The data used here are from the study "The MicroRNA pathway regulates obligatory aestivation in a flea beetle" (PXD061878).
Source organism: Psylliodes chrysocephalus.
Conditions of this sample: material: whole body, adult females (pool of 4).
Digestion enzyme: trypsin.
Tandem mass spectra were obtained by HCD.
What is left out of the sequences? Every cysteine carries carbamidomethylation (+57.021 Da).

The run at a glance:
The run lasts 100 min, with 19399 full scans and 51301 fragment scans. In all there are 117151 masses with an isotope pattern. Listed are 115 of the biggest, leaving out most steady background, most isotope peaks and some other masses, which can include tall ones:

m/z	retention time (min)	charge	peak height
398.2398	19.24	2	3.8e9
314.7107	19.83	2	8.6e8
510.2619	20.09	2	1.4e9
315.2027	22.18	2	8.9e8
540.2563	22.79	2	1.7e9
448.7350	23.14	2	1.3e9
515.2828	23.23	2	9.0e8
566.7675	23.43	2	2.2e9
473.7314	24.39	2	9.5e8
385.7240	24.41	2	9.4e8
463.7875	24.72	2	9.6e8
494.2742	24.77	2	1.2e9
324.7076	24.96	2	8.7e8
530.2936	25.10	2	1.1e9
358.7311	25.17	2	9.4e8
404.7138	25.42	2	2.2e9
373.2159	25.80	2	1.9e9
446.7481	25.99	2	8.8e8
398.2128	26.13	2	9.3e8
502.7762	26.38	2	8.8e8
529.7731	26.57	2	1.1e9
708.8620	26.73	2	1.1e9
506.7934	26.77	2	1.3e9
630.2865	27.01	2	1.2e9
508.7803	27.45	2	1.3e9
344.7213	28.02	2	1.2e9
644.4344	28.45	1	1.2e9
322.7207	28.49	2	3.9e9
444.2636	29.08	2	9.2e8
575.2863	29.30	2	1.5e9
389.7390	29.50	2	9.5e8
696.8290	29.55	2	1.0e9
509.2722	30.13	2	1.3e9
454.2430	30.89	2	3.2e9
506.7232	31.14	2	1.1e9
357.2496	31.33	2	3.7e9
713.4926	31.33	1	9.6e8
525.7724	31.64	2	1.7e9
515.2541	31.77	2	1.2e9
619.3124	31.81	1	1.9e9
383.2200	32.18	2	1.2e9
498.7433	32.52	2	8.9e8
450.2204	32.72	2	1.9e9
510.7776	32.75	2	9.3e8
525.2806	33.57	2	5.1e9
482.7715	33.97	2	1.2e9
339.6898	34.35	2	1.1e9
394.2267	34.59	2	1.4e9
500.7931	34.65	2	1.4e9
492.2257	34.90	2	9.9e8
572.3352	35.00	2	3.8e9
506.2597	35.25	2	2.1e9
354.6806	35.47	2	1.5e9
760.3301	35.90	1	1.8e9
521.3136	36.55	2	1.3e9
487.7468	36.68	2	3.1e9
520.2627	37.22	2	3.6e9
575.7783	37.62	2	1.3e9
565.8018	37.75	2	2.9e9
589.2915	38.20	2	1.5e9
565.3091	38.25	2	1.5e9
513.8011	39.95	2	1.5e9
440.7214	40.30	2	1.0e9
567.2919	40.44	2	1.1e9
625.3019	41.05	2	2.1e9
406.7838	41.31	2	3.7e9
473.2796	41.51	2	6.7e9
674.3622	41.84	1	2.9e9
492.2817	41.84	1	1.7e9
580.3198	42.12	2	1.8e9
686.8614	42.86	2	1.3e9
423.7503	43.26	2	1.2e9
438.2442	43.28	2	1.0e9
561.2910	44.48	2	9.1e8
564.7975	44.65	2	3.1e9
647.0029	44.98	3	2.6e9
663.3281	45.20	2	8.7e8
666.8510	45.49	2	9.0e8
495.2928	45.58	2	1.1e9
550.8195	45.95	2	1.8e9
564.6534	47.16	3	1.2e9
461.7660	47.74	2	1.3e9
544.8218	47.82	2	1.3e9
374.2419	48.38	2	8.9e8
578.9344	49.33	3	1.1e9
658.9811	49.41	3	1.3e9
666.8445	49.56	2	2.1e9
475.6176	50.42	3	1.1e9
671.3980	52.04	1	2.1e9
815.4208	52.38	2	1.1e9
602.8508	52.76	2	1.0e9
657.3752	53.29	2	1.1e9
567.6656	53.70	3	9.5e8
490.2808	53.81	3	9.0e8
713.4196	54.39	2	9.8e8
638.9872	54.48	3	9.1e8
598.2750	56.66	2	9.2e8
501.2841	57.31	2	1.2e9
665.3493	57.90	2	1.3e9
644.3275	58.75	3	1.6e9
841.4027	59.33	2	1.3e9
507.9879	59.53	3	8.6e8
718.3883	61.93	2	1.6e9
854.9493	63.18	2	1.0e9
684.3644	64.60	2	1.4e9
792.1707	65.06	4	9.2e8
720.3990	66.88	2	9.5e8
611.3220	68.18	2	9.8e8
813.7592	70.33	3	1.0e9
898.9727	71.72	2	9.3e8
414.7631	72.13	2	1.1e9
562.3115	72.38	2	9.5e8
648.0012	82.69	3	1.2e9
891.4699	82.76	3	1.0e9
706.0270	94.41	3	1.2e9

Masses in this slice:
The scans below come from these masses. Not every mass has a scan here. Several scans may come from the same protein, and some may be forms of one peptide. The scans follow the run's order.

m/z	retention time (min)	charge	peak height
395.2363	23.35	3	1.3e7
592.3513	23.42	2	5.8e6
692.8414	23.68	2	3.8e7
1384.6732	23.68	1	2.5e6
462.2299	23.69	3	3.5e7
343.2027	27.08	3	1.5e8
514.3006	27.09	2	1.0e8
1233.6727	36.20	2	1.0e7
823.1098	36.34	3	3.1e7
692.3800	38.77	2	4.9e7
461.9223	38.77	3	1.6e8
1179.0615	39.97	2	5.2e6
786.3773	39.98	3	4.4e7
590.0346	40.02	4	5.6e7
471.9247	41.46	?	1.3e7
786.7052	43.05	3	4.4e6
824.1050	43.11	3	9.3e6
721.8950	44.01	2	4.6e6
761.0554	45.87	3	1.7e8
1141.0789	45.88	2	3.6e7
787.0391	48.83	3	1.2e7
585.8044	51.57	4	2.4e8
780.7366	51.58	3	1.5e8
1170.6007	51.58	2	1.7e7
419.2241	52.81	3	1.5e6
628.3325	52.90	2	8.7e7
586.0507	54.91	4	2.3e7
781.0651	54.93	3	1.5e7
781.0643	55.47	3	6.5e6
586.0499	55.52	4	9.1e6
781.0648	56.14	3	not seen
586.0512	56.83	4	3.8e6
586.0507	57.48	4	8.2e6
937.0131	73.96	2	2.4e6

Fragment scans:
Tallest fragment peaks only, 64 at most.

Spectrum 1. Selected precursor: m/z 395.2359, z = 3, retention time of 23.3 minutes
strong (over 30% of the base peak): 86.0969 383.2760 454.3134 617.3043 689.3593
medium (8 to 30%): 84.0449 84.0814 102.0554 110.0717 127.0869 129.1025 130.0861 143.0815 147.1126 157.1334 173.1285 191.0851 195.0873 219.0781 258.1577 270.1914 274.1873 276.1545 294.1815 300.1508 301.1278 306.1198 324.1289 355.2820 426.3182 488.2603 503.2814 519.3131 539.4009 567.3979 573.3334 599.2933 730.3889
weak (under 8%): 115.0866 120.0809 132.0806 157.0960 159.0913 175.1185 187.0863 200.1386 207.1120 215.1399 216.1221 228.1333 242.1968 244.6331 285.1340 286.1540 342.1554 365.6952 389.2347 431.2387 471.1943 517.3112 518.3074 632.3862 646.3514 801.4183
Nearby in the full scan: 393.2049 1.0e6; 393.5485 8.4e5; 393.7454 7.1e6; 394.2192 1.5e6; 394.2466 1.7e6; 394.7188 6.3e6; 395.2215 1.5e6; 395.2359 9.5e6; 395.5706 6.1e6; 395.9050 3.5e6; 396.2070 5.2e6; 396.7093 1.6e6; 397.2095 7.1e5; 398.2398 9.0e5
Assignments: 147.1126 y1; 294.1815 y2; 431.2387 y3; 216.1221 y3²⁺; 488.2603 y4; 244.6331 y4²⁺; 617.3043 y5; 730.3889 y6; 365.6952 y6²⁺; 801.4183 y7; 270.1914 b2; 383.2760 b3; 454.3134 b4; 567.3979 b5; 129.1025 y1-H2O; 130.0861 y1-NH3; 599.2933 y5-H2O; 300.1508 y5-H2O²⁺; 127.0869 b2-NH3²⁺; 242.1968 a2; 355.2820 a3; 426.3182 a4; 539.4009 a5; 389.2347 precursor-H2O³⁺; 195.0873 int GH; 285.1340 int HF; 306.1198 int EGH-H2O; 324.1289 int EGH; 342.1554 int GHF; 471.1943 int EGHF; 84.0449 Imm-E-H2O; 84.0814 Imm-K-NH3; 86.0969 Imm-L/I; 102.0554 Imm-E; 110.0717 Imm-H; 120.0809 Imm-F
ID: RIIALEGHFK
Certainty: 99%
Other possibilities: none found

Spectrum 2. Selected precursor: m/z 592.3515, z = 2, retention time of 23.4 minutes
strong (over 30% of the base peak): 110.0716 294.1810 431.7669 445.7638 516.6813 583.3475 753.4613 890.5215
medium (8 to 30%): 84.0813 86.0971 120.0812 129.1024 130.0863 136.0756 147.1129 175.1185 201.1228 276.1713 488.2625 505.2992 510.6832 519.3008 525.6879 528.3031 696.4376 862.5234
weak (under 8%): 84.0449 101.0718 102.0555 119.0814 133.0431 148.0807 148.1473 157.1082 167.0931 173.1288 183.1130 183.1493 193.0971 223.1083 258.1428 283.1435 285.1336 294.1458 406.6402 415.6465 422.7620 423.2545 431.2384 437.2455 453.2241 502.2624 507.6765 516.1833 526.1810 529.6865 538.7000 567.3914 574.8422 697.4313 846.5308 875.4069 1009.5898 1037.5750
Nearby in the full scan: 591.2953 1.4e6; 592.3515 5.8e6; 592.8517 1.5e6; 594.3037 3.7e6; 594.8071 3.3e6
The same neutral mass as scan 1, in a different charge state and at about the same time. Recurring here: that scan's b5, y1, y2, y3 and y4.
Assignments: 147.1129 y1; 294.1810 y2; 431.2384 y3; 488.2625 y4; 567.3914 b5; 696.4376 b6; 753.4613 b7; 890.5215 b8; 445.7638 b8²⁺; 1037.5750 b9; 519.3008 b9²⁺; 129.1024 y1-H2O; 130.0863 y1-NH3; 276.1713 y2-H2O; 1009.5898 y9-H2O; 505.2992 y9-H2O²⁺; 437.2455 b8-NH3²⁺; 862.5234 a8; 583.3475 precursor-H2O²⁺; 285.1336 int HF; 84.0449 Imm-E-H2O; 84.0813 Imm-K-NH3; 86.0971 Imm-L/I; 102.0555 Imm-E; 110.0716 Imm-H; 120.0812 Imm-F
ID: RIIALEGHFK
Certainty: 99%
Other possibilities: none found

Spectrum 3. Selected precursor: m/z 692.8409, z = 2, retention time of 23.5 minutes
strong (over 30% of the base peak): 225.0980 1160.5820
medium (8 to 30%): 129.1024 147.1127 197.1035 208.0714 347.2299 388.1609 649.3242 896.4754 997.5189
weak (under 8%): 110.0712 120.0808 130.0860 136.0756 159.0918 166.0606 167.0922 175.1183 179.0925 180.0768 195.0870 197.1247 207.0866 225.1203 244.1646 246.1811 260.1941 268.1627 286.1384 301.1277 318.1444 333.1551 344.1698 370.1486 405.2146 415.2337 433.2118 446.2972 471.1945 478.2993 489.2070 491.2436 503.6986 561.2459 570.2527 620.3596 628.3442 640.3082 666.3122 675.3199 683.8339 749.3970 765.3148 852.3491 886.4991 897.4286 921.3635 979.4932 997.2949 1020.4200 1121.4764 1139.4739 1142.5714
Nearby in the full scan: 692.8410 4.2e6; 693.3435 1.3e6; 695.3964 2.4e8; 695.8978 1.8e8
Assignments: 147.1127 y1; 246.1811 y2; 347.2299 y3; 446.2972 y4; 620.3596 y6; 749.3970 y7; 896.4754 y8; 997.5189 y9; 1160.5820 y10; 649.3242 y11²⁺; 225.0980 b2; 388.1609 b3; 489.2070 b4; 765.3148 b6; 852.3491 b7; 570.2527 b10²⁺; 129.1024 y1-H2O; 130.0860 y1-NH3; 1142.5714 y10-H2O; 207.0866 b2-H2O; 370.1486 b3-H2O; 471.1945 b4-H2O; 561.2459 b10-H2O²⁺; 197.1035 a2; 683.8339 precursor-H2O²⁺; 301.1277 int HY; 110.0712 Imm-H; 120.0808 Imm-F; 136.0756 Imm-Y
ID: SHYTFESSVTVK
Certainty: 99%
Other possibilities: none found

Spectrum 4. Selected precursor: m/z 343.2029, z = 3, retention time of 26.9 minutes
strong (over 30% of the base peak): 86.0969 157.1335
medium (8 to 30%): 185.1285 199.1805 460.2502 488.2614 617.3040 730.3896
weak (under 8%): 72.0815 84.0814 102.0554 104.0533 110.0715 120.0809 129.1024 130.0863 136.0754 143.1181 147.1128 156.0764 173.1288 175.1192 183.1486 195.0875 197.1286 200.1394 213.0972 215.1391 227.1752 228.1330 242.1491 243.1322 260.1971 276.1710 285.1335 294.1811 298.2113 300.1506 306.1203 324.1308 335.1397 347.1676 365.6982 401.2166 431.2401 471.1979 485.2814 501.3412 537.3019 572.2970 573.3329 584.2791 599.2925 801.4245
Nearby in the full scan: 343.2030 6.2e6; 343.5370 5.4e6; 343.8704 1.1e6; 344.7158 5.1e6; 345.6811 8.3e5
Relative to scan 1, the neutral mass is about 156.10 Da lighter. The peaks in common include that scan's y1, y2, y3, y4, y5, y6, y6²⁺ and y7. Shifted by that mass: scan 1's b3 to 227.1752 (b2 here), b4 to 298.2113 (b3 here).
Assignments: 147.1128 y1; 294.1811 y2; 431.2401 y3; 488.2614 y4; 617.3040 y5; 730.3896 y6; 365.6982 y6²⁺; 801.4245 y7; 401.2166 y7²⁺; 227.1752 b2; 298.2113 b3; 129.1024 y1-H2O; 130.0863 y1-NH3; 276.1710 y2-H2O; 599.2925 y5-H2O; 300.1506 y5-H2O²⁺; 199.1805 a2; 157.1335 int IA-CO; 185.1285 int IA; 195.0875 int GH; 215.1391 int LE-CO; 243.1322 int LE; 285.1335 int HF; 306.1203 int EGH-H2O; 324.1308 int EGH; 471.1979 int EGHF; 84.0814 Imm-K-NH3; 86.0969 Imm-L/I; 102.0554 Imm-E; 110.0715 Imm-H; 120.0809 Imm-F
ID: IIALEGHFK
Certainty: 99%
Other possibilities: none found

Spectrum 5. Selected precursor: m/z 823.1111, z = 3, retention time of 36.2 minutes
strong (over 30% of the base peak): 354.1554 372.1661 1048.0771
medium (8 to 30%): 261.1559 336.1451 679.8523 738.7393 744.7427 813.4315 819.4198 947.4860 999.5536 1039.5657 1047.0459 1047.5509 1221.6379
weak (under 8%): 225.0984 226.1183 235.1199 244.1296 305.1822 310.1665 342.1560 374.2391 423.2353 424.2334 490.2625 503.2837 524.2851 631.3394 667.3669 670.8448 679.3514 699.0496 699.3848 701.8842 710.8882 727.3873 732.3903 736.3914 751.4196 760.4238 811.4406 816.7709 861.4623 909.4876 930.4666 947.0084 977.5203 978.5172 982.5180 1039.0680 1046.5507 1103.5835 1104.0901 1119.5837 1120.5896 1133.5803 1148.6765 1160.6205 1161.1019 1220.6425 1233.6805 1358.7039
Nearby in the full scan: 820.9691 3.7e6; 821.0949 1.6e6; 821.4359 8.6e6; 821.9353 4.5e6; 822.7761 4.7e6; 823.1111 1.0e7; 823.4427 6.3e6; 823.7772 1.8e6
Assignments: 261.1559 y2; 374.2391 y3; 503.2837 y4; 631.3394 y6; 732.3903 y7; 819.4198 y8; 947.4860 y9; 1046.5507 y10; 1133.5803 y11; 999.5536 y19²⁺; 1048.0771 y20²⁺; 744.7427 y21³⁺; 372.1661 b3; 1220.6425 b11; 667.3669 b12²⁺; 710.8882 b13²⁺; 760.4238 b14²⁺; 947.0084 b18²⁺; 982.5180 b19²⁺; 1047.0459 b20²⁺; 1103.5835 b21²⁺; 1160.6205 b22²⁺; 244.1296 y2-NH3; 930.4666 y9-NH3; 1039.0680 y20-H2O²⁺; 1039.5657 y20-NH3²⁺; 354.1554 b3-H2O; 701.8842 b13-H2O²⁺; 751.4196 b14-H2O²⁺; 909.4876 b17-H2O²⁺; 816.7709 precursor-H2O³⁺; 225.0984 int SH; 235.1199 int HP; 1047.5509 b20²⁺ M+1; 1104.0901 b21²⁺ M+1; 1221.6379 b11 M+1
ID: FSHPGLQRPLSISVQSTGAELNK selected as M+1
Certainty: 99%
Other possibilities: none found

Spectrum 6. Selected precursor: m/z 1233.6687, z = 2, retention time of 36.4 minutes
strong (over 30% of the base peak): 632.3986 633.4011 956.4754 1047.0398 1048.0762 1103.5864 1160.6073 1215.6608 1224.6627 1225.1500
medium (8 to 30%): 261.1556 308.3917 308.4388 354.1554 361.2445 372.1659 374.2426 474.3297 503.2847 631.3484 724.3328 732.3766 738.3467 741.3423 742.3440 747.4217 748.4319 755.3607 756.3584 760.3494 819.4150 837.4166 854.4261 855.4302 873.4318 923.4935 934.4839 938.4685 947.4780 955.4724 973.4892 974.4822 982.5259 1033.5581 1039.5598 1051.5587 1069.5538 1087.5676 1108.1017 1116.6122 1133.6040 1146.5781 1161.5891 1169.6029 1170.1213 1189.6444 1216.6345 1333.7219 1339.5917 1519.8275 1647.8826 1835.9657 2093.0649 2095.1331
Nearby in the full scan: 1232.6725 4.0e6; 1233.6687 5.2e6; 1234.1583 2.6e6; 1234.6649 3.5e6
Assignments: 261.1556 y2; 374.2426 y3; 503.2847 y4; 631.3484 y6; 732.3766 y7; 819.4150 y8; 947.4780 y9; 2095.1331 y20; 1048.0762 y20²⁺; 1116.6122 y21²⁺; 372.1659 b3; 923.4935 b8; 1133.6040 b10; 1333.7219 b12; 1519.8275 b14; 1647.8826 b15; 1835.9657 b17; 982.5259 b19²⁺; 2093.0649 b20; 1047.0398 b20²⁺; 1103.5864 b21²⁺; 1160.6073 b22²⁺; 1039.5598 y20-NH3²⁺; 1108.1017 y21-NH3²⁺; 354.1554 b3-H2O; 1224.6627 precursor-H2O²⁺; 1225.1500 precursor-NH3²⁺
ID: FSHPGLQRPLSISVQSTGAELNK
Certainty: 90%
Other possibilities: none found

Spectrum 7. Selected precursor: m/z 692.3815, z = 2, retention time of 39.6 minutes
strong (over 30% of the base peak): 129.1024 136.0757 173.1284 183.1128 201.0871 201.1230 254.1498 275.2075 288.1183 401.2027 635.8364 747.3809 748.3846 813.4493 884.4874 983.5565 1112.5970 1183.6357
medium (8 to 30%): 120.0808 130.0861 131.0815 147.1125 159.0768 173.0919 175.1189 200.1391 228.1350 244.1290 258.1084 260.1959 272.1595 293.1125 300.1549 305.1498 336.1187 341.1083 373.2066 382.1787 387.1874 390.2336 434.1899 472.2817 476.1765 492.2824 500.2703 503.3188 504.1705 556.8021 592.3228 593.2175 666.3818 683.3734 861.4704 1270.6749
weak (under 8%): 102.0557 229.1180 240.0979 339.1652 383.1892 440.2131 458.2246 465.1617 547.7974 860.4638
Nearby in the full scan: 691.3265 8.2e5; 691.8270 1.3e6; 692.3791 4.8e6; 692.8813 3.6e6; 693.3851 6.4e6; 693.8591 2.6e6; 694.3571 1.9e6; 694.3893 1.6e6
Assignments: 147.1125 y1; 275.2075 y2; 390.2336 y3; 503.3188 y4; 666.3818 y5; 813.4493 y6; 884.4874 y7; 983.5565 y8; 492.2824 y8²⁺; 1112.5970 y9; 556.8021 y9²⁺; 1183.6357 y10; 592.3228 y10²⁺; 1270.6749 y11; 635.8364 y11²⁺; 201.1230 b2; 272.1595 b3; 401.2027 b4; 500.2703 b5; 129.1024 y1-H2O; 130.0861 y1-NH3; 373.2066 y3-NH3; 547.7974 y9-H2O²⁺; 183.1128 b2-H2O; 254.1498 b3-H2O; 383.1892 b4-H2O; 173.1284 a2; 683.3734 precursor-H2O²⁺; 131.0815 int SA-CO; 159.0768 int SA; 173.0919 int AE-CO; 201.0871 int AE; 229.1180 int EV; 244.1290 int DK; 288.1183 int SAE; 300.1549 int AEV; 382.1787 int AFY; 387.1874 int SAEV; 102.0557 Imm-E; 120.0808 Imm-F; 136.0757 Imm-Y
ID: LSAEVAFYLDKK
Certainty: 99%
Other possibilities: none found

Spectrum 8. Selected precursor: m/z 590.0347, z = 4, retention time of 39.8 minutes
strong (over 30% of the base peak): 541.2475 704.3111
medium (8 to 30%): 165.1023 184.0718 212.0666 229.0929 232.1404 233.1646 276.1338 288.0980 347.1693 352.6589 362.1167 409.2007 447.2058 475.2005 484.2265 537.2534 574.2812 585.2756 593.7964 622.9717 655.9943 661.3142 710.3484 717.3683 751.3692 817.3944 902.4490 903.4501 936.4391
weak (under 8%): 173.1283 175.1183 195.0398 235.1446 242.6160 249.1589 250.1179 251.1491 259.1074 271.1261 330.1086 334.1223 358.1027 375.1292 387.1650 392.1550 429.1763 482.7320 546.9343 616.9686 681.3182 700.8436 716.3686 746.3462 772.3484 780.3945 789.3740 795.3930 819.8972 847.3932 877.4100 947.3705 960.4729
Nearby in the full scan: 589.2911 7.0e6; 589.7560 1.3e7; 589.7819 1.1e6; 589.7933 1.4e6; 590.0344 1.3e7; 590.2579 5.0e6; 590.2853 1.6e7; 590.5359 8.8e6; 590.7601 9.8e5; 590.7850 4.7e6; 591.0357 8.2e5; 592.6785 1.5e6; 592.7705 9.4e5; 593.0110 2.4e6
Assignments: 574.2812 y5; 661.3142 y6; 789.3740 y7; 936.4391 y8; 537.2534 y9²⁺; 593.7964 y10²⁺; 700.8436 y12²⁺; 751.3692 y13²⁺; 819.8972 y14²⁺; 546.9343 y14³⁺; 877.4100 y15²⁺; 585.2756 y15³⁺; 622.9717 y16³⁺; 655.9943 y17³⁺; 710.3484 y18³⁺; 229.0929 b2; 392.1550 b3; 772.3484 y7-NH3; 212.0666 b2-NH3; 375.1292 b3-NH3
ID: NNYVLDHTVDIHFQSPENSK
Certainty: 99%
Other possibilities: none found

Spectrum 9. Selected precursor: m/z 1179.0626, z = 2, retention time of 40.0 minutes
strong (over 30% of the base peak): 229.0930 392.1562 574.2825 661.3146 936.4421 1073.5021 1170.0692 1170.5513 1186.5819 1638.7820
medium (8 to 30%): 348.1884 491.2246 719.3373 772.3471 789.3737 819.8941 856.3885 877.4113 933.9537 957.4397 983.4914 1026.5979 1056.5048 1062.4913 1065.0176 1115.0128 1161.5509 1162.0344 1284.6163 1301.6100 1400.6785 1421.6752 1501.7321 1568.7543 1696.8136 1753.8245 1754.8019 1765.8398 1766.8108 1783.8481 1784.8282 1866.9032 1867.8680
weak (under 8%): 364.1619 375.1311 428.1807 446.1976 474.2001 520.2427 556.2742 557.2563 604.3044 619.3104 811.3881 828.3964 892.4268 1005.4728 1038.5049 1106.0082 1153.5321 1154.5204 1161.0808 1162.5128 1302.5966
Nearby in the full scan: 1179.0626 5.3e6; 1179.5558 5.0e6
Same neutral mass as scan 8, at another charge and at about the same time. Shared peaks include that scan's b2, b3, y5, y6, y7, y8, y14²⁺ and y15²⁺.
Assignments: 348.1884 y3; 574.2825 y5; 661.3146 y6; 789.3737 y7; 936.4421 y8; 1073.5021 y9; 1186.5819 y10; 1301.6100 y11; 1400.6785 y12; 1501.7321 y13; 1638.7820 y14; 819.8941 y14²⁺; 1753.8245 y15; 877.4113 y15²⁺; 1866.9032 y16; 933.9537 y16²⁺; 983.4914 y17²⁺; 1065.0176 y18²⁺; 229.0930 b2; 392.1562 b3; 491.2246 b4; 604.3044 b5; 719.3373 b6; 856.3885 b7; 957.4397 b8; 1056.5048 b9; 1284.6163 b11; 1421.6752 b12; 1568.7543 b13; 1696.8136 b14; 1783.8481 b15; 892.4268 b15²⁺; 1005.4728 b17²⁺; 1062.4913 b18²⁺; 1106.0082 b19²⁺; 556.2742 y5-H2O; 557.2563 y5-NH3; 772.3471 y7-NH3; 811.3881 y14-NH3²⁺; 375.1311 b3-NH3; 474.2001 b4-NH3; 1038.5049 b9-H2O; 1153.5321 b10-H2O; 1154.5204 b10-NH3; 1765.8398 b15-H2O; 1766.8108 b15-NH3; 364.1619 a3; 828.3964 a7; 1170.0692 precursor-H2O²⁺; 1170.5513 precursor-NH3²⁺; 428.1807 int SPEN
ID: NNYVLDHTVDIHFQSPENSK
Certainty: 99%
Other possibilities: none found

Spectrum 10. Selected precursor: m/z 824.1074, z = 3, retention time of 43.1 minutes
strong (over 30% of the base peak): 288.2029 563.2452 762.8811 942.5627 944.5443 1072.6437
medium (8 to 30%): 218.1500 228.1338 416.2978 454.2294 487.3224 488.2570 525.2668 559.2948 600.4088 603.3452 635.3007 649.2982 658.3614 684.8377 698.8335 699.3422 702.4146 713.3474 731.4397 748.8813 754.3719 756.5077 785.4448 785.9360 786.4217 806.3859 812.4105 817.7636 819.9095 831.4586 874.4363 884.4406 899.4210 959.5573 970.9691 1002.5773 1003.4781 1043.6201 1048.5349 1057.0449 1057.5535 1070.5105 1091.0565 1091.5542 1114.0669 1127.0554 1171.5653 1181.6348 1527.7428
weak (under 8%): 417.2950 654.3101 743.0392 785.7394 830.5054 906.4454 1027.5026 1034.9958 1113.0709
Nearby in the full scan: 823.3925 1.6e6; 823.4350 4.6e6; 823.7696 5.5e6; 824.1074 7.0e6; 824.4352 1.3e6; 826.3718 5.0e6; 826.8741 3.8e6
Assignments: 416.2978 y3; 731.4397 y6; 830.5054 y7; 959.5573 y8; 1072.6437 y9; 785.4448 y13²⁺; 1057.0449 y18²⁺; 785.7394 y20³⁺; 228.1338 b2; 899.4210 b8; 649.2982 b11²⁺; 698.8335 b12²⁺; 819.9095 b14²⁺; 1048.5349 y18-NH3²⁺; 817.7636 precursor-NH3³⁺; 1057.5535 y18²⁺ M+1
ID: INQNDADKFNHVLEVTVDLRK selected as M+2
Certainty: 90%
Other possibilities: none found

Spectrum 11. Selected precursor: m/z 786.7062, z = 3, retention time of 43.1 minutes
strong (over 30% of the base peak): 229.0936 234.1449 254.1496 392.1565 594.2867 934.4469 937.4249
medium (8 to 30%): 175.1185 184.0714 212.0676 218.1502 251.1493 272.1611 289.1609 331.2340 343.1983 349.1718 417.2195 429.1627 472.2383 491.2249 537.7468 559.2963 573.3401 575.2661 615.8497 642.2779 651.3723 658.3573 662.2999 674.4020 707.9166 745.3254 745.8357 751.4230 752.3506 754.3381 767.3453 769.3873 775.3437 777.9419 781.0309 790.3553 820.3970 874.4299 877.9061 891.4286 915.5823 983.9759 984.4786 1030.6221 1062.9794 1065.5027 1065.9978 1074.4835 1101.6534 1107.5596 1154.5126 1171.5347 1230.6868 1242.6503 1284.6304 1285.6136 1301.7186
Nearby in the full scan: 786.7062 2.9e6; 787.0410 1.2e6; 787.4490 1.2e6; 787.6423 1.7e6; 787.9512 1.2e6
Compared with scan 9, the neutral mass is about 0.99 Da heavier. Shared peaks include scan 9's b2, b3, b4 and b11. Shifted by that mass, divided by the ion's charge: scan 9's b18²⁺ to 1062.9794, y3 to 349.1718, y5 to 575.2661, y6 to 662.2999, y7 to 790.3553.
Assignments: 234.1449 y2; 349.1718 y3; 575.2661 y5; 662.2999 y6; 790.3553 y7; 937.4249 y8; 1074.4835 y9; 537.7468 y9²⁺; 594.2867 y10²⁺; 820.3970 y14²⁺; 877.9061 y15²⁺; 934.4469 y16²⁺; 983.9759 y17²⁺; 1065.5027 y18²⁺; 229.0936 b2; 392.1565 b3; 491.2249 b4; 1171.5347 b10; 1284.6304 b11; 1062.9794 b18²⁺; 212.0676 b2-NH3; 1154.5126 b10-NH3; 781.0309 precursor-NH3³⁺; 251.1493 int IH; 429.1627 int SPEN[Deamidated]; 984.4786 y17²⁺ M+1; 1065.9978 y18²⁺ M+1
ID: NNYVLDHTVDIHFQSPEN[Deamidated]SK
Certainty: 99%
Other possibilities: none found

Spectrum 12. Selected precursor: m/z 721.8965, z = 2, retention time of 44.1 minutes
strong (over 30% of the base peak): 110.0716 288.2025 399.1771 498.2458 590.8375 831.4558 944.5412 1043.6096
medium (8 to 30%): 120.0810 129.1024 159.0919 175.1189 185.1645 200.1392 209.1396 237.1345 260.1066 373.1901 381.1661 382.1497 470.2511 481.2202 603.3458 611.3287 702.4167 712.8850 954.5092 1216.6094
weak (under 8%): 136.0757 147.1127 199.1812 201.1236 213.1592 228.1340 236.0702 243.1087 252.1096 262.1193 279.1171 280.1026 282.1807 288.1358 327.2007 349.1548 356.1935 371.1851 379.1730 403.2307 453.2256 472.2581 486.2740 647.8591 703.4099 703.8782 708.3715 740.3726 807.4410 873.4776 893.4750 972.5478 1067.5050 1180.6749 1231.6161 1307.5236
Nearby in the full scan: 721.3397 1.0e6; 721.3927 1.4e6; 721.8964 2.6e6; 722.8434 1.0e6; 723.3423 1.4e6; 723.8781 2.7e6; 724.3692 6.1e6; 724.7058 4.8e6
Assignments: 175.1189 y1; 288.2025 y2; 403.2307 y3; 603.3458 y5; 702.4167 y6; 831.4558 y7; 944.5412 y8; 1043.6096 y9; 1180.6749 y10; 590.8375 y10²⁺; 647.8591 y11²⁺; 262.1193 b2; 399.1771 b3; 498.2458 b4; 611.3287 b5; 740.3726 b6; 381.1661 b3-H2O; 382.1497 b3-NH3; 481.2202 b4-NH3; 371.1851 a3; 470.2511 a4; 712.8850 precursor-NH3²⁺; 185.1645 int VL-CO; 201.1236 int VT; 209.1396 int HV-CO; 213.1592 int VL; 237.1345 int HV; 252.1096 int NH; 110.0716 Imm-H; 120.0810 Imm-F
ID: FNHVLEVTVDLR selected as M+1
Certainty: 99%
Other possibilities: none found

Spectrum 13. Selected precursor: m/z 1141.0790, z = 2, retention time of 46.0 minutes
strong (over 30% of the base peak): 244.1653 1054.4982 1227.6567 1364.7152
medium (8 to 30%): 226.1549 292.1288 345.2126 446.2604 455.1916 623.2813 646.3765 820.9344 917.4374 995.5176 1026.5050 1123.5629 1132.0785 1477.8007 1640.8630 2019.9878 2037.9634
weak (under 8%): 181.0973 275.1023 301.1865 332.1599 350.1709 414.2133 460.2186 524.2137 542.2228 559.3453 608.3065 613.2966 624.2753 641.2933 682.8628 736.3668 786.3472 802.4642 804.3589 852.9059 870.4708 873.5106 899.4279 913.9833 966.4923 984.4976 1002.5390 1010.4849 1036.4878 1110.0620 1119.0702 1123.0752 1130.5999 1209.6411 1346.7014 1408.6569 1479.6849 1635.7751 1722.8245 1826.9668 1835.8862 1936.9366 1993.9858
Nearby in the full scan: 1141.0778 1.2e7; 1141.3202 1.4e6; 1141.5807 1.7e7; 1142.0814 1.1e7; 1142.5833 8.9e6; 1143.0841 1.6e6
Assignments: 244.1653 y2; 345.2126 y3; 446.2604 y4; 559.3453 y5; 646.3765 y6; 802.4642 y8; 873.5106 y9; 1002.5390 y10; 1130.5999 y11; 1227.6567 y12; 1364.7152 y13; 682.8628 y13²⁺; 1477.8007 y14; 1640.8630 y15; 820.9344 y15²⁺; 870.4708 y16²⁺; 1826.9668 y17; 913.9833 y17²⁺; 995.5176 y18²⁺; 292.1288 b2; 455.1916 b3; 542.2228 b4; 641.2933 b5; 804.3589 b6; 917.4374 b7; 1054.4982 b8; 1408.6569 b11; 1479.6849 b12; 1635.7751 b14; 1722.8245 b15; 1835.8862 b16; 1936.9366 b17; 226.1549 y2-H2O; 1209.6411 y12-H2O; 1346.7014 y13-H2O; 275.1023 b2-NH3; 524.2137 b4-H2O; 623.2813 b5-H2O; 786.3472 b6-H2O; 899.4279 b7-H2O; 1036.4878 b8-H2O; 852.9059 b15-H2O²⁺; 2019.9878 b18-H2O; 1010.4849 b18-H2O²⁺; 613.2966 a5; 1026.5050 a8; 1132.0785 precursor-H2O²⁺; 332.1599 int YSV-H2O; 350.1709 int YSV; 414.2133 int YLH
ID: YQYSVYLHPQEAGVSLTTPK
Certainty: 99%
Other possibilities: none found

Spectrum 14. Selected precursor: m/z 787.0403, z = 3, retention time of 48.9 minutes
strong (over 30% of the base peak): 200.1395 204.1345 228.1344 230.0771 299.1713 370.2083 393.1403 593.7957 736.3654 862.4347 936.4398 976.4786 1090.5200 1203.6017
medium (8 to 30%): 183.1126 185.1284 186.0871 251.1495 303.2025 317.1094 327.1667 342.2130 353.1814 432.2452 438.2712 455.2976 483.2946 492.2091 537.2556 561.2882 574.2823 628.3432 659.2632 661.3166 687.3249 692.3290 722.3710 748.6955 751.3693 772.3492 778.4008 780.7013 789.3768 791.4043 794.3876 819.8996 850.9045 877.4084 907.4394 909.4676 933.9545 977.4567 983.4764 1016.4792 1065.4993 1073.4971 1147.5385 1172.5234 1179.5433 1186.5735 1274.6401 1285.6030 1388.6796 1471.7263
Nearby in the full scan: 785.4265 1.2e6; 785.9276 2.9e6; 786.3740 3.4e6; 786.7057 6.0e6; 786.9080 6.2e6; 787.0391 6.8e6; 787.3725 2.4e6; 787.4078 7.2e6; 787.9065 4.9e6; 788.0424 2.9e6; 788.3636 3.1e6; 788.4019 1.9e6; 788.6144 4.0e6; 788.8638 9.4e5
Assignments: 574.2823 y5; 661.3166 y6; 789.3768 y7; 936.4398 y8; 1073.4971 y9; 537.2556 y9²⁺; 1186.5735 y10; 593.7957 y10²⁺; 751.3693 y13²⁺; 819.8996 y14²⁺; 877.4084 y15²⁺; 933.9545 y16²⁺; 983.4764 y17²⁺; 748.6955 y19³⁺; 230.0771 b2; 393.1403 b3; 492.2091 b4; 1172.5234 b10; 1285.6030 b11; 772.3492 y7-NH3; 692.3290 y12-NH3²⁺; 780.7013 precursor-H2O³⁺
ID: NN[Deamidated]YVLDHTVDIHFQSPENSK selected as M+1
Certainty: 50%
Other possibilities: N[Deamidated]NYVLDHTVDIHFQSPENSK selected as M+1 (prob. 35%)

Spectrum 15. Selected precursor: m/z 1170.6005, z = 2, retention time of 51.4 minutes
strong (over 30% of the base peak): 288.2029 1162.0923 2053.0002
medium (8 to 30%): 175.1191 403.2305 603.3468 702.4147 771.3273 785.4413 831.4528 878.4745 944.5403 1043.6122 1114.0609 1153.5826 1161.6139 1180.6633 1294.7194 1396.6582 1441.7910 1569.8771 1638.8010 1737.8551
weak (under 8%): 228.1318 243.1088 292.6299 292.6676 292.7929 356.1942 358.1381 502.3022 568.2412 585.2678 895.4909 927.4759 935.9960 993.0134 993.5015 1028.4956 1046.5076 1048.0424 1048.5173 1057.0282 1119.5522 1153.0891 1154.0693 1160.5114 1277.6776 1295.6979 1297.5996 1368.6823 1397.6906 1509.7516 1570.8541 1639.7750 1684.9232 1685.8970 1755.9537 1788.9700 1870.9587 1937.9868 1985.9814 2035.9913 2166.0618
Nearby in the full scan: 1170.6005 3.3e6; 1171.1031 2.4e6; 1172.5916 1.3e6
Assignments: 175.1191 y1; 288.2029 y2; 403.2305 y3; 502.3022 y4; 603.3468 y5; 702.4147 y6; 831.4528 y7; 944.5403 y8; 1043.6122 y9; 1180.6633 y10; 1294.7194 y11; 1441.7910 y12; 1569.8771 y13; 785.4413 y13²⁺; 1684.9232 y14; 1755.9537 y15; 878.4745 y15²⁺; 1870.9587 y16; 935.9960 y16²⁺; 993.0134 y17²⁺; 1057.0282 y18²⁺; 1114.0609 y19²⁺; 228.1318 b2; 356.1942 b3; 585.2678 b5; 771.3273 b7; 1046.5076 b9; 1160.5114 b10; 1297.5996 b11; 1396.6582 b12; 1509.7516 b13; 1638.8010 b14; 1737.8551 b15; 1937.9868 b17; 2053.0002 b18; 2166.0618 b19; 1277.6776 y11-NH3; 927.4759 y16-NH3²⁺; 1048.0424 y18-H2O²⁺; 1048.5173 y18-NH3²⁺; 568.2412 b5-NH3; 1028.4956 b9-H2O; 2035.9913 b18-NH3; 1161.6139 precursor-H2O²⁺; 1162.0923 precursor-NH3²⁺; 243.1088 int NQ; 358.1381 int QND
ID: INQNDADKFNHVLEVTVDLR
Certainty: 99%
Other possibilities: none found

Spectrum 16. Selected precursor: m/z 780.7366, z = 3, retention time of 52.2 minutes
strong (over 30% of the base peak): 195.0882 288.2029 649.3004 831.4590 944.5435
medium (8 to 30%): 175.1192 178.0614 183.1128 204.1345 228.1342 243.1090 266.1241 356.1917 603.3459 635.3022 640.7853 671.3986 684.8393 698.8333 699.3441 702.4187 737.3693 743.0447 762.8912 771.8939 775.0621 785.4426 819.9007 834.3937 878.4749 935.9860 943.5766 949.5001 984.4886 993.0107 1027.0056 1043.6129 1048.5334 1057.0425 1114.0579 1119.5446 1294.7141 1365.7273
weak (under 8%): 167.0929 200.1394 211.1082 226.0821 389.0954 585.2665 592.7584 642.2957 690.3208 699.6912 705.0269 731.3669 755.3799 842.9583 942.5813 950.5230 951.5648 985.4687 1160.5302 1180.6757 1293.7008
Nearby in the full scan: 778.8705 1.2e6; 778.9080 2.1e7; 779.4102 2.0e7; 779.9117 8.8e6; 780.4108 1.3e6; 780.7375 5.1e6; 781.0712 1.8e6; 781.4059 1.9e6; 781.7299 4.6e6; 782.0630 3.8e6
The same neutral mass as scan 15, in a different charge state. The peaks in common include that scan's y10, y11, y13²⁺, y15²⁺, y16²⁺, y17²⁺, y18²⁺ and y19²⁺.
Assignments: 175.1192 y1; 288.2029 y2; 603.3459 y5; 702.4187 y6; 831.4590 y7; 944.5435 y8; 1043.6129 y9; 1180.6757 y10; 1294.7141 y11; 785.4426 y13²⁺; 842.9583 y14²⁺; 878.4749 y15²⁺; 935.9860 y16²⁺; 993.0107 y17²⁺; 1057.0425 y18²⁺; 705.0269 y18³⁺; 1114.0579 y19²⁺; 743.0447 y19³⁺; 228.1342 b2; 356.1917 b3; 585.2665 b5; 1160.5302 b10; 649.3004 b11²⁺; 698.8333 b12²⁺; 755.3799 b13²⁺; 819.9007 b14²⁺; 1027.0056 b18²⁺; 984.4886 y17-NH3²⁺; 1048.5334 y18-NH3²⁺; 211.1082 b2-NH3; 640.7853 b11-NH3²⁺; 690.3208 b12-NH3²⁺; 200.1394 a2; 775.0621 precursor-NH3³⁺; 243.1090 int NQ
ID: INQNDADKFNHVLEVTVDLR
Certainty: 99%
Other possibilities: none found

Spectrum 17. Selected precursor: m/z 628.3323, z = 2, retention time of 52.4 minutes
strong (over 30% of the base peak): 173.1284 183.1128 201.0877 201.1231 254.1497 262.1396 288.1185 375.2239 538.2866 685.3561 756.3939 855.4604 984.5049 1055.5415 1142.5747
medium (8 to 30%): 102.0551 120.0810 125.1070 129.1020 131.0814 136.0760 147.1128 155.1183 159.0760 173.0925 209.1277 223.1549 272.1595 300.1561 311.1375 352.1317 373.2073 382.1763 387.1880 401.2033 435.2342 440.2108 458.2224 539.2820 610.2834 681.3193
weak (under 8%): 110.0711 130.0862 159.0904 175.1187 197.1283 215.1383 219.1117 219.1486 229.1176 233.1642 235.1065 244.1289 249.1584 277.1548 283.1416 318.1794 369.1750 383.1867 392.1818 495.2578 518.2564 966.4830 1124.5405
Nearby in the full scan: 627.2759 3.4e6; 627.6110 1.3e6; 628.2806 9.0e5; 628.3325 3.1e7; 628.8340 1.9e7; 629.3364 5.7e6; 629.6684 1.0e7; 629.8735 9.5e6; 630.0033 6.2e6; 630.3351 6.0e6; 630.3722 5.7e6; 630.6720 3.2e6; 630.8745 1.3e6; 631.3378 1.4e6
Against scan 7, the neutral mass is about 128.10 Da lighter. The peaks in common include scan 7's b2, b3, b4 and y1. Shifted by that mass: that scan's y3 to 262.1396 (y2 here), y4 to 375.2239 (y3 here), y5 to 538.2866 (y4 here), y6 to 685.3561 (y5 here), y7 to 756.3939 (y6 here).
Assignments: 147.1128 y1; 262.1396 y2; 375.2239 y3; 538.2866 y4; 685.3561 y5; 756.3939 y6; 855.4604 y7; 984.5049 y8; 1055.5415 y9; 1142.5747 y10; 201.1231 b2; 272.1595 b3; 401.2033 b4; 129.1020 y1-H2O; 130.0862 y1-NH3; 244.1289 y2-H2O; 183.1128 b2-H2O; 254.1497 b3-H2O; 173.1284 a2; 373.2073 a4; 131.0814 int SA-CO; 159.0760 int SA; 173.0925 int AE-CO; 201.0877 int AE; 219.1117 int AF; 229.1176 int EV; 249.1584 int YL-CO; 277.1548 int YL; 283.1416 int FY-CO; 288.1185 int SAE; 300.1561 int AEV; 311.1375 int FY; 318.1794 int VAF; 382.1763 int AFY; 387.1880 int SAEV; 392.1818 int YLD; 495.2578 int AFYL; 102.0551 Imm-E; 120.0810 Imm-F; 136.0760 Imm-Y
ID: LSAEVAFYLDK
Certainty: 99%
Other possibilities: none found

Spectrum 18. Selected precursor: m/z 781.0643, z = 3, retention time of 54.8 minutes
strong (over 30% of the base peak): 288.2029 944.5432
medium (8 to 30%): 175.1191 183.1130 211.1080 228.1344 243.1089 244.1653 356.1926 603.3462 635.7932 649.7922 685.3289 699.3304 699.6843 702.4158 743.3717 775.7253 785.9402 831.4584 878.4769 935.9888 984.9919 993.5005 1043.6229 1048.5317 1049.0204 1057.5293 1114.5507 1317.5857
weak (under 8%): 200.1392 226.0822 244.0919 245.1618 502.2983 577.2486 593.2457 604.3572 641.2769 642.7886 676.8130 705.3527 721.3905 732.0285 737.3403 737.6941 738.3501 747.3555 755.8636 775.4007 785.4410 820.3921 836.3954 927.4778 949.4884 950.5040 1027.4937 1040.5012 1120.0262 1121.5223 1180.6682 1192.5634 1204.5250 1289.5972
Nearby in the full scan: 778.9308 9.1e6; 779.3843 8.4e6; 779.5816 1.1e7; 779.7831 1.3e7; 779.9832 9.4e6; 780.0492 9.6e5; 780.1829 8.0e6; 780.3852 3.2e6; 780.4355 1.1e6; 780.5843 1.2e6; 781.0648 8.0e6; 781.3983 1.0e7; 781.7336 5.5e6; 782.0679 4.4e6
Compared with scan 16, the neutral mass is about 0.98 Da heavier. The peaks in common include that scan's y5, y6, y7, y8, y10, y13²⁺, y15²⁺ and y16²⁺. Shifted by that mass, divided by the ion's charge: scan 16's b11²⁺ to 649.7922, b12²⁺ to 699.3304, b13²⁺ to 755.8636, b14²⁺ to 820.3921, b18²⁺ to 1027.4937.
Assignments: 175.1191 y1; 288.2029 y2; 502.2983 y4; 603.3462 y5; 702.4158 y6; 831.4584 y7; 944.5432 y8; 1180.6682 y10; 721.3905 y12²⁺; 785.4410 y13²⁺; 878.4769 y15²⁺; 935.9888 y16²⁺; 993.5005 y17²⁺; 1057.5293 y18²⁺; 705.3527 y18³⁺; 1114.5507 y19²⁺; 743.3717 y19³⁺; 228.1344 b2; 356.1926 b3; 649.7922 b11²⁺; 699.3304 b12²⁺; 755.8636 b13²⁺; 820.3921 b14²⁺; 1027.4937 b18²⁺; 927.4778 y16-NH3²⁺; 984.9919 y17-NH3²⁺; 1048.5317 y18-H2O²⁺; 1049.0204 y18-NH3²⁺; 211.1080 b2-NH3; 641.2769 b11-NH3²⁺; 747.3555 b13-NH3²⁺; 200.1392 a2; 243.1089 int NQ; 244.0919 int QN[Deamidated]; 785.9402 y13²⁺ M+1
ID: INQN[Deamidated]DADKFNHVLEVTVDLR
Certainty: 98%
Other possibilities: none found

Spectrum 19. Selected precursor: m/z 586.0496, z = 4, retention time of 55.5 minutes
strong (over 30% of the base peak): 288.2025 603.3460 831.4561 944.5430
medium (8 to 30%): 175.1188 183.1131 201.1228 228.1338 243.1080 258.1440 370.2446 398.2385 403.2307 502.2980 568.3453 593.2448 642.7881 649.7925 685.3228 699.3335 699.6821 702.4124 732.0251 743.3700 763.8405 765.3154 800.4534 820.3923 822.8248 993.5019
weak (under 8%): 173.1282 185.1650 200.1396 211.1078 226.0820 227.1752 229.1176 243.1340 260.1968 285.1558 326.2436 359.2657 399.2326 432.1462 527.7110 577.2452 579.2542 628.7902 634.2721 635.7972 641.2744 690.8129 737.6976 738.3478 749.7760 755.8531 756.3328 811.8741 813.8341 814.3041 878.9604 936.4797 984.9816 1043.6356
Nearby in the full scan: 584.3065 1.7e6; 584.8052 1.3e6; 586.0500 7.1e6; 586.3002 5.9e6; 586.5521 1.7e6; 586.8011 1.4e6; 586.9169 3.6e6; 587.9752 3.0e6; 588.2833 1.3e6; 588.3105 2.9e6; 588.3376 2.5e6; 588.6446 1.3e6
Same neutral mass as scan 18, at another charge. A modification may sit on another residue here, which would move the fragments between the two sites. Recurring here: scan 18's y2, y4, y5, y6, y7, y8, y17²⁺ and y19³⁺.
Assignments: 175.1188 y1; 288.2025 y2; 403.2307 y3; 502.2980 y4; 603.3460 y5; 702.4124 y6; 831.4561 y7; 944.5430 y8; 878.9604 y15²⁺; 936.4797 y16²⁺; 993.5019 y17²⁺; 743.3700 y19³⁺; 228.1338 b2; 649.7925 b11²⁺; 699.3335 b12²⁺; 820.3923 b14²⁺; 685.3228 b18³⁺; 984.9816 y17-NH3²⁺; 211.1078 b2-NH3; 641.2744 b11-NH3²⁺; 690.8129 b12-NH3²⁺; 811.8741 b14-NH3²⁺; 200.1396 a2; 173.1282 int VT-CO; 183.1131 int VT-H2O; 201.1228 int VT; 229.1176 int EV; 243.1080 int NQ; 243.1340 int LE
ID: INQNDADKFN[Deamidated]HVLEVTVDLR
Certainty: 85%
Other possibilities: INQN[Deamidated]DADKFNHVLEVTVDLR (prob. 5%)

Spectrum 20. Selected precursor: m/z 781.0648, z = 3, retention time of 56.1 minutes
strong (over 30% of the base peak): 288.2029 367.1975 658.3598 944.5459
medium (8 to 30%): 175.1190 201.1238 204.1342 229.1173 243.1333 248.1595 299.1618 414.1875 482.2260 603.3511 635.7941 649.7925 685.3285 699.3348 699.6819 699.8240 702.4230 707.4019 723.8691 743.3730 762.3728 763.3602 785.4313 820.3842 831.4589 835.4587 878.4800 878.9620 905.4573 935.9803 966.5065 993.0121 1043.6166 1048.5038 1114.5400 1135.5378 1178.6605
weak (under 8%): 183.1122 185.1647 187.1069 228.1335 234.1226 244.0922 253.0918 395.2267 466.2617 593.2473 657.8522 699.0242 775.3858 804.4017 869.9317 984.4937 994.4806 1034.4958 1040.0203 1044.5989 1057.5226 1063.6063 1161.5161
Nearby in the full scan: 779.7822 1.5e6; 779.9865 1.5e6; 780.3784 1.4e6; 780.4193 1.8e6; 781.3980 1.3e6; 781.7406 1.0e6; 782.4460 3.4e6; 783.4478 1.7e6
The same precursor as scan 18. A modification may sit on another residue here, which would move the fragments between the two sites. The peaks in common include scan 18's y7, y8, y13²⁺, y15²⁺, y16²⁺, y18²⁺, y19²⁺ and y19³⁺.
Assignments: 175.1190 y1; 288.2029 y2; 603.3511 y5; 702.4230 y6; 831.4589 y7; 944.5459 y8; 1043.6166 y9; 785.4313 y13²⁺; 878.4800 y15²⁺; 935.9803 y16²⁺; 993.0121 y17²⁺; 1057.5226 y18²⁺; 1114.5400 y19²⁺; 743.3730 y19³⁺; 228.1335 b2; 1161.5161 b10; 649.7925 b11²⁺; 699.3348 b12²⁺; 820.3842 b14²⁺; 869.9317 b15²⁺; 984.4937 y17-NH3²⁺; 1048.5038 y18-H2O²⁺; 775.3858 precursor-NH3³⁺; 183.1122 int VT-H2O; 201.1238 int VT; 229.1173 int EV; 243.1333 int LE; 244.0922 int NQ[Deamidated]
ID: INQ[Deamidated]NDADKFNHVLEVTVDLR
Certainty: 50%
Other possibilities: IN[Deamidated]QNDADKFNHVLEVTVDLR (prob. 35%); INQN[Deamidated]DADKFNHVLEVTVDLR (prob. 10%)

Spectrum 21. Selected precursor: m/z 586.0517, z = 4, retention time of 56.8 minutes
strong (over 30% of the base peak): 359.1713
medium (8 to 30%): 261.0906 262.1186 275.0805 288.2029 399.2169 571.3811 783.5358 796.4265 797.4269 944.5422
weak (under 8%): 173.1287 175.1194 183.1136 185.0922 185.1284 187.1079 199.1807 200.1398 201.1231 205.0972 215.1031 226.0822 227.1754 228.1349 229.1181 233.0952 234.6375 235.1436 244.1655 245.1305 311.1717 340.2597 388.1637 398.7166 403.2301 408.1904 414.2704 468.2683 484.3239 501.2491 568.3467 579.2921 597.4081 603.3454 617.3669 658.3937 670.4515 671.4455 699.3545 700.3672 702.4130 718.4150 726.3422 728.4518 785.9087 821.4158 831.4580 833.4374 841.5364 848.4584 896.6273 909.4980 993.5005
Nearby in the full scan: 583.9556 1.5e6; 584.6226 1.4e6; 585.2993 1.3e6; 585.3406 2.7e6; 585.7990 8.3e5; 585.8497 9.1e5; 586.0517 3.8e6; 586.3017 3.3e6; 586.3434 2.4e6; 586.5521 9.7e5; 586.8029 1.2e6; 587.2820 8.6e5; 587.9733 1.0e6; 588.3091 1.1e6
Assignments: 175.1194 y1; 288.2029 y2; 403.2301 y3; 603.3454 y5; 702.4130 y6; 831.4580 y7; 944.5422 y8; 993.5005 y17²⁺; 228.1349 b2; 200.1398 a2
ID: INQN[Deamidated]DADKFNHVLEVTVDLR
Certainty: 40%
Other possibilities: INQNDADKFN[Deamidated]HVLEVTVDLR (prob. 30%); IN[Deamidated]QNDADKFNHVLEVTVDLR (prob. 5%)

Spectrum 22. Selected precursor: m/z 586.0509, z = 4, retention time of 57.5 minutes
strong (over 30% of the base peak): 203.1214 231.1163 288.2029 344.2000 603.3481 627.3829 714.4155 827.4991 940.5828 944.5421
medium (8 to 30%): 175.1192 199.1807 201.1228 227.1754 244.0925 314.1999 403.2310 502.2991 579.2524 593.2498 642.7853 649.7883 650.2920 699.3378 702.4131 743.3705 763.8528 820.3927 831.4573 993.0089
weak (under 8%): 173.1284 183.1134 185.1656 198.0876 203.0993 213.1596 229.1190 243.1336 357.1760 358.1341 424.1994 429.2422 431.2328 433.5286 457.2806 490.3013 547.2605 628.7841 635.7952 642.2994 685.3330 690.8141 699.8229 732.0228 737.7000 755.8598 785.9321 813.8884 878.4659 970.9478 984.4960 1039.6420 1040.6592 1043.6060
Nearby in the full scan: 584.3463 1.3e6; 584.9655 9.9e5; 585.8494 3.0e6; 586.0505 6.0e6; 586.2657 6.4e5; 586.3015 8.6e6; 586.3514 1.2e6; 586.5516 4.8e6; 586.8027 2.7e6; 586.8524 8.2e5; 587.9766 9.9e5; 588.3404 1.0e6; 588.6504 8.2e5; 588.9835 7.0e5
The same neutral mass as scan 18, in a different charge state, but 3 min later. A modification may sit on another residue here, which would move the fragments between the two sites. Shared peaks include scan 18's y2, y4, y5, y6, y7, y8, y15²⁺ and y19³⁺.
Assignments: 175.1192 y1; 288.2029 y2; 403.2310 y3; 502.2991 y4; 603.3481 y5; 702.4131 y6; 831.4573 y7; 944.5421 y8; 1043.6060 y9; 878.4659 y15²⁺; 993.0089 y17²⁺; 743.3705 y19³⁺; 229.1190 b2; 357.1760 b3; 649.7883 b11²⁺; 433.5286 b11³⁺; 699.3378 b12²⁺; 755.8598 b13²⁺; 820.3927 b14²⁺; 547.2605 b14³⁺; 685.3330 b18³⁺; 984.4960 y17-NH3²⁺; 690.8141 b12-NH3²⁺; 201.1228 a2; 358.1341 int N[Deamidated]QN; 650.2920 b11²⁺ M+1
ID: IN[Deamidated]QNDADKFNHVLEVTVDLR
Certainty: 95%
Other possibilities: none found

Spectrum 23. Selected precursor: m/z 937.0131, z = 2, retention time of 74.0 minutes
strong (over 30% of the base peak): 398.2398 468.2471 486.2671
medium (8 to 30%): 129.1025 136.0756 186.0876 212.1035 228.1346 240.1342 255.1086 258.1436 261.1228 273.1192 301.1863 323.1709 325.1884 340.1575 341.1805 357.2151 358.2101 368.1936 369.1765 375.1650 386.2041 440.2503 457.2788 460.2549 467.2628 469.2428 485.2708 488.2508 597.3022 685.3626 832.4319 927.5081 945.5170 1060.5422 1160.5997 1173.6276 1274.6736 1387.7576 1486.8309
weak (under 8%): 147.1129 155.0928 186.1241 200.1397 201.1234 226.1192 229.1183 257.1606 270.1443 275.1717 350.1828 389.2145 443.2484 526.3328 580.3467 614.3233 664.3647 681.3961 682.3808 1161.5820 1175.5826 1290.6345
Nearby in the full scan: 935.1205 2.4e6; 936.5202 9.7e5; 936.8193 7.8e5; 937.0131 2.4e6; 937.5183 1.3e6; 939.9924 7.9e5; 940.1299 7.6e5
Assignments: 147.1129 y1; 275.1717 y2; 389.2145 y3; 486.2671 y4; 614.3233 y5; 685.3626 y6; 832.4319 y7; 945.5170 y8; 1060.5422 y9; 1173.6276 y10; 1274.6736 y11; 1387.7576 y12; 1486.8309 y13; 186.0876 b2; 273.1192 b3; 386.2041 b4; 485.2708 b5; 927.5081 b9; 129.1025 y1-H2O; 257.1606 y2-H2O; 258.1436 y2-NH3; 469.2428 y4-NH3; 597.3022 y5-NH3; 255.1086 b3-H2O; 368.1936 b4-H2O; 369.1765 b4-NH3; 467.2628 b5-H2O; 468.2471 b5-NH3; 580.3467 b6-H2O; 681.3961 b7-H2O; 682.3808 b7-NH3; 358.2101 a4; 457.2788 a5; 201.1234 int SI; 212.1035 int PN; 226.1192 int QP; 229.1183 int ID; 357.2151 int GSIV; 443.2484 int LTID; 460.2549 int IFAQ
ID: QGSIVLTIDIFAQPNQK selected as M+1
Certainty: 99%
Other possibilities: none found

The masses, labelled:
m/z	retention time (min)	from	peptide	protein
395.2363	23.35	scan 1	RIIALEGHFK	Apolipophorin (A0A9P0CET2)
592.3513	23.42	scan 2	RIIALEGHFK	Apolipophorin (A0A9P0CET2)
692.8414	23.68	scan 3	SHYTFESSVTVK	Apolipophorin (A0A9P0CET2)
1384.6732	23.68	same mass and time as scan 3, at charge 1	SHYTFESSVTVK	Apolipophorin (A0A9P0CET2)
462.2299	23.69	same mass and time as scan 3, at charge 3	SHYTFESSVTVK	Apolipophorin (A0A9P0CET2)
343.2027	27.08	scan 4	IIALEGHFK	Apolipophorin (A0A9P0CET2)
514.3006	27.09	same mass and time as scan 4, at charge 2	IIALEGHFK	Apolipophorin (A0A9P0CET2)
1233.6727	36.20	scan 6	FSHPGLQRPLSISVQSTGAELNK	Apolipophorin (A0A9P0CET2)
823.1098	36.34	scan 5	FSHPGLQRPLSISVQSTGAELNK selected as M+1	Apolipophorin (A0A9P0CET2)
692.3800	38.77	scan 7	LSAEVAFYLDKK	Apolipophorin (A0A9P0CET2)
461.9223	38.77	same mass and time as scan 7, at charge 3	LSAEVAFYLDKK	Apolipophorin (A0A9P0CET2)
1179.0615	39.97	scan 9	NNYVLDHTVDIHFQSPENSK	Apolipophorin (A0A9P0CET2)
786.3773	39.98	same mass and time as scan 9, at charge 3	NNYVLDHTVDIHFQSPENSK	Apolipophorin (A0A9P0CET2)
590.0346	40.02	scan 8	NNYVLDHTVDIHFQSPENSK	Apolipophorin (A0A9P0CET2)
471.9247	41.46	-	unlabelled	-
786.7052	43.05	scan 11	NNYVLDHTVDIHFQSPEN[Deamidated]SK	Apolipophorin (A0A9P0CET2)
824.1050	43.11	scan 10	INQNDADKFNHVLEVTVDLRK selected as M+2	Apolipophorin (A0A9P0CET2)
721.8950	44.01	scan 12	FNHVLEVTVDLR selected as M+1	Apolipophorin (A0A9P0CET2)
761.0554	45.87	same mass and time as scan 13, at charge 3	YQYSVYLHPQEAGVSLTTPK	Apolipophorin (A0A9P0CET2)
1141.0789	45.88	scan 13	YQYSVYLHPQEAGVSLTTPK	Apolipophorin (A0A9P0CET2)
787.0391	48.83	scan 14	NN[Deamidated]YVLDHTVDIHFQSPENSK selected as M+1 (uncertain)	Apolipophorin (A0A9P0CET2)
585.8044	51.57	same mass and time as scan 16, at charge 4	INQNDADKFNHVLEVTVDLR	Apolipophorin (A0A9P0CET2)
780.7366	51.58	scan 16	INQNDADKFNHVLEVTVDLR	Apolipophorin (A0A9P0CET2)
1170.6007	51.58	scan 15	INQNDADKFNHVLEVTVDLR	Apolipophorin (A0A9P0CET2)
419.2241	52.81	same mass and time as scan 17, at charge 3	LSAEVAFYLDK	Apolipophorin (A0A9P0CET2)
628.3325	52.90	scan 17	LSAEVAFYLDK	Apolipophorin (A0A9P0CET2)
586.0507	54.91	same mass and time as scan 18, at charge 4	INQN[Deamidated]DADKFNHVLEVTVDLR	Apolipophorin (A0A9P0CET2)
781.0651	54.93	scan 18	INQN[Deamidated]DADKFNHVLEVTVDLR	Apolipophorin (A0A9P0CET2)
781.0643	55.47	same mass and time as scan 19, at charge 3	INQNDADKFN[Deamidated]HVLEVTVDLR (site uncertain)	Apolipophorin (A0A9P0CET2)
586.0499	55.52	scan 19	INQNDADKFN[Deamidated]HVLEVTVDLR (site uncertain)	Apolipophorin (A0A9P0CET2)
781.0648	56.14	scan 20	INQ[Deamidated]NDADKFNHVLEVTVDLR (site uncertain)	Apolipophorin (A0A9P0CET2)
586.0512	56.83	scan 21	INQN[Deamidated]DADKFNHVLEVTVDLR (only a guess)	Apolipophorin (A0A9P0CET2), if the peptide is right
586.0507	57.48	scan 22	IN[Deamidated]QNDADKFNHVLEVTVDLR	Apolipophorin (A0A9P0CET2)
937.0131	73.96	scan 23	QGSIVLTIDIFAQPNQK selected as M+1	Apolipophorin (A0A9P0CET2)

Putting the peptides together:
- Scans 1, 2, 3, 4, 5, 6, 7, 8, 9, 10, 11, 12, 13, 14, 15, 16, 17, 18, 19, 20, 22 and 23: 12 peptides of Apolipophorin (PSYICH_LOCUS3168, A0A9P0CET2). These scans cover residues 2066-2086, 2102-2151, 2163-2174, 2204-2243 and 2259-2270 of its 3356 residues. Scan 21 may belong here too.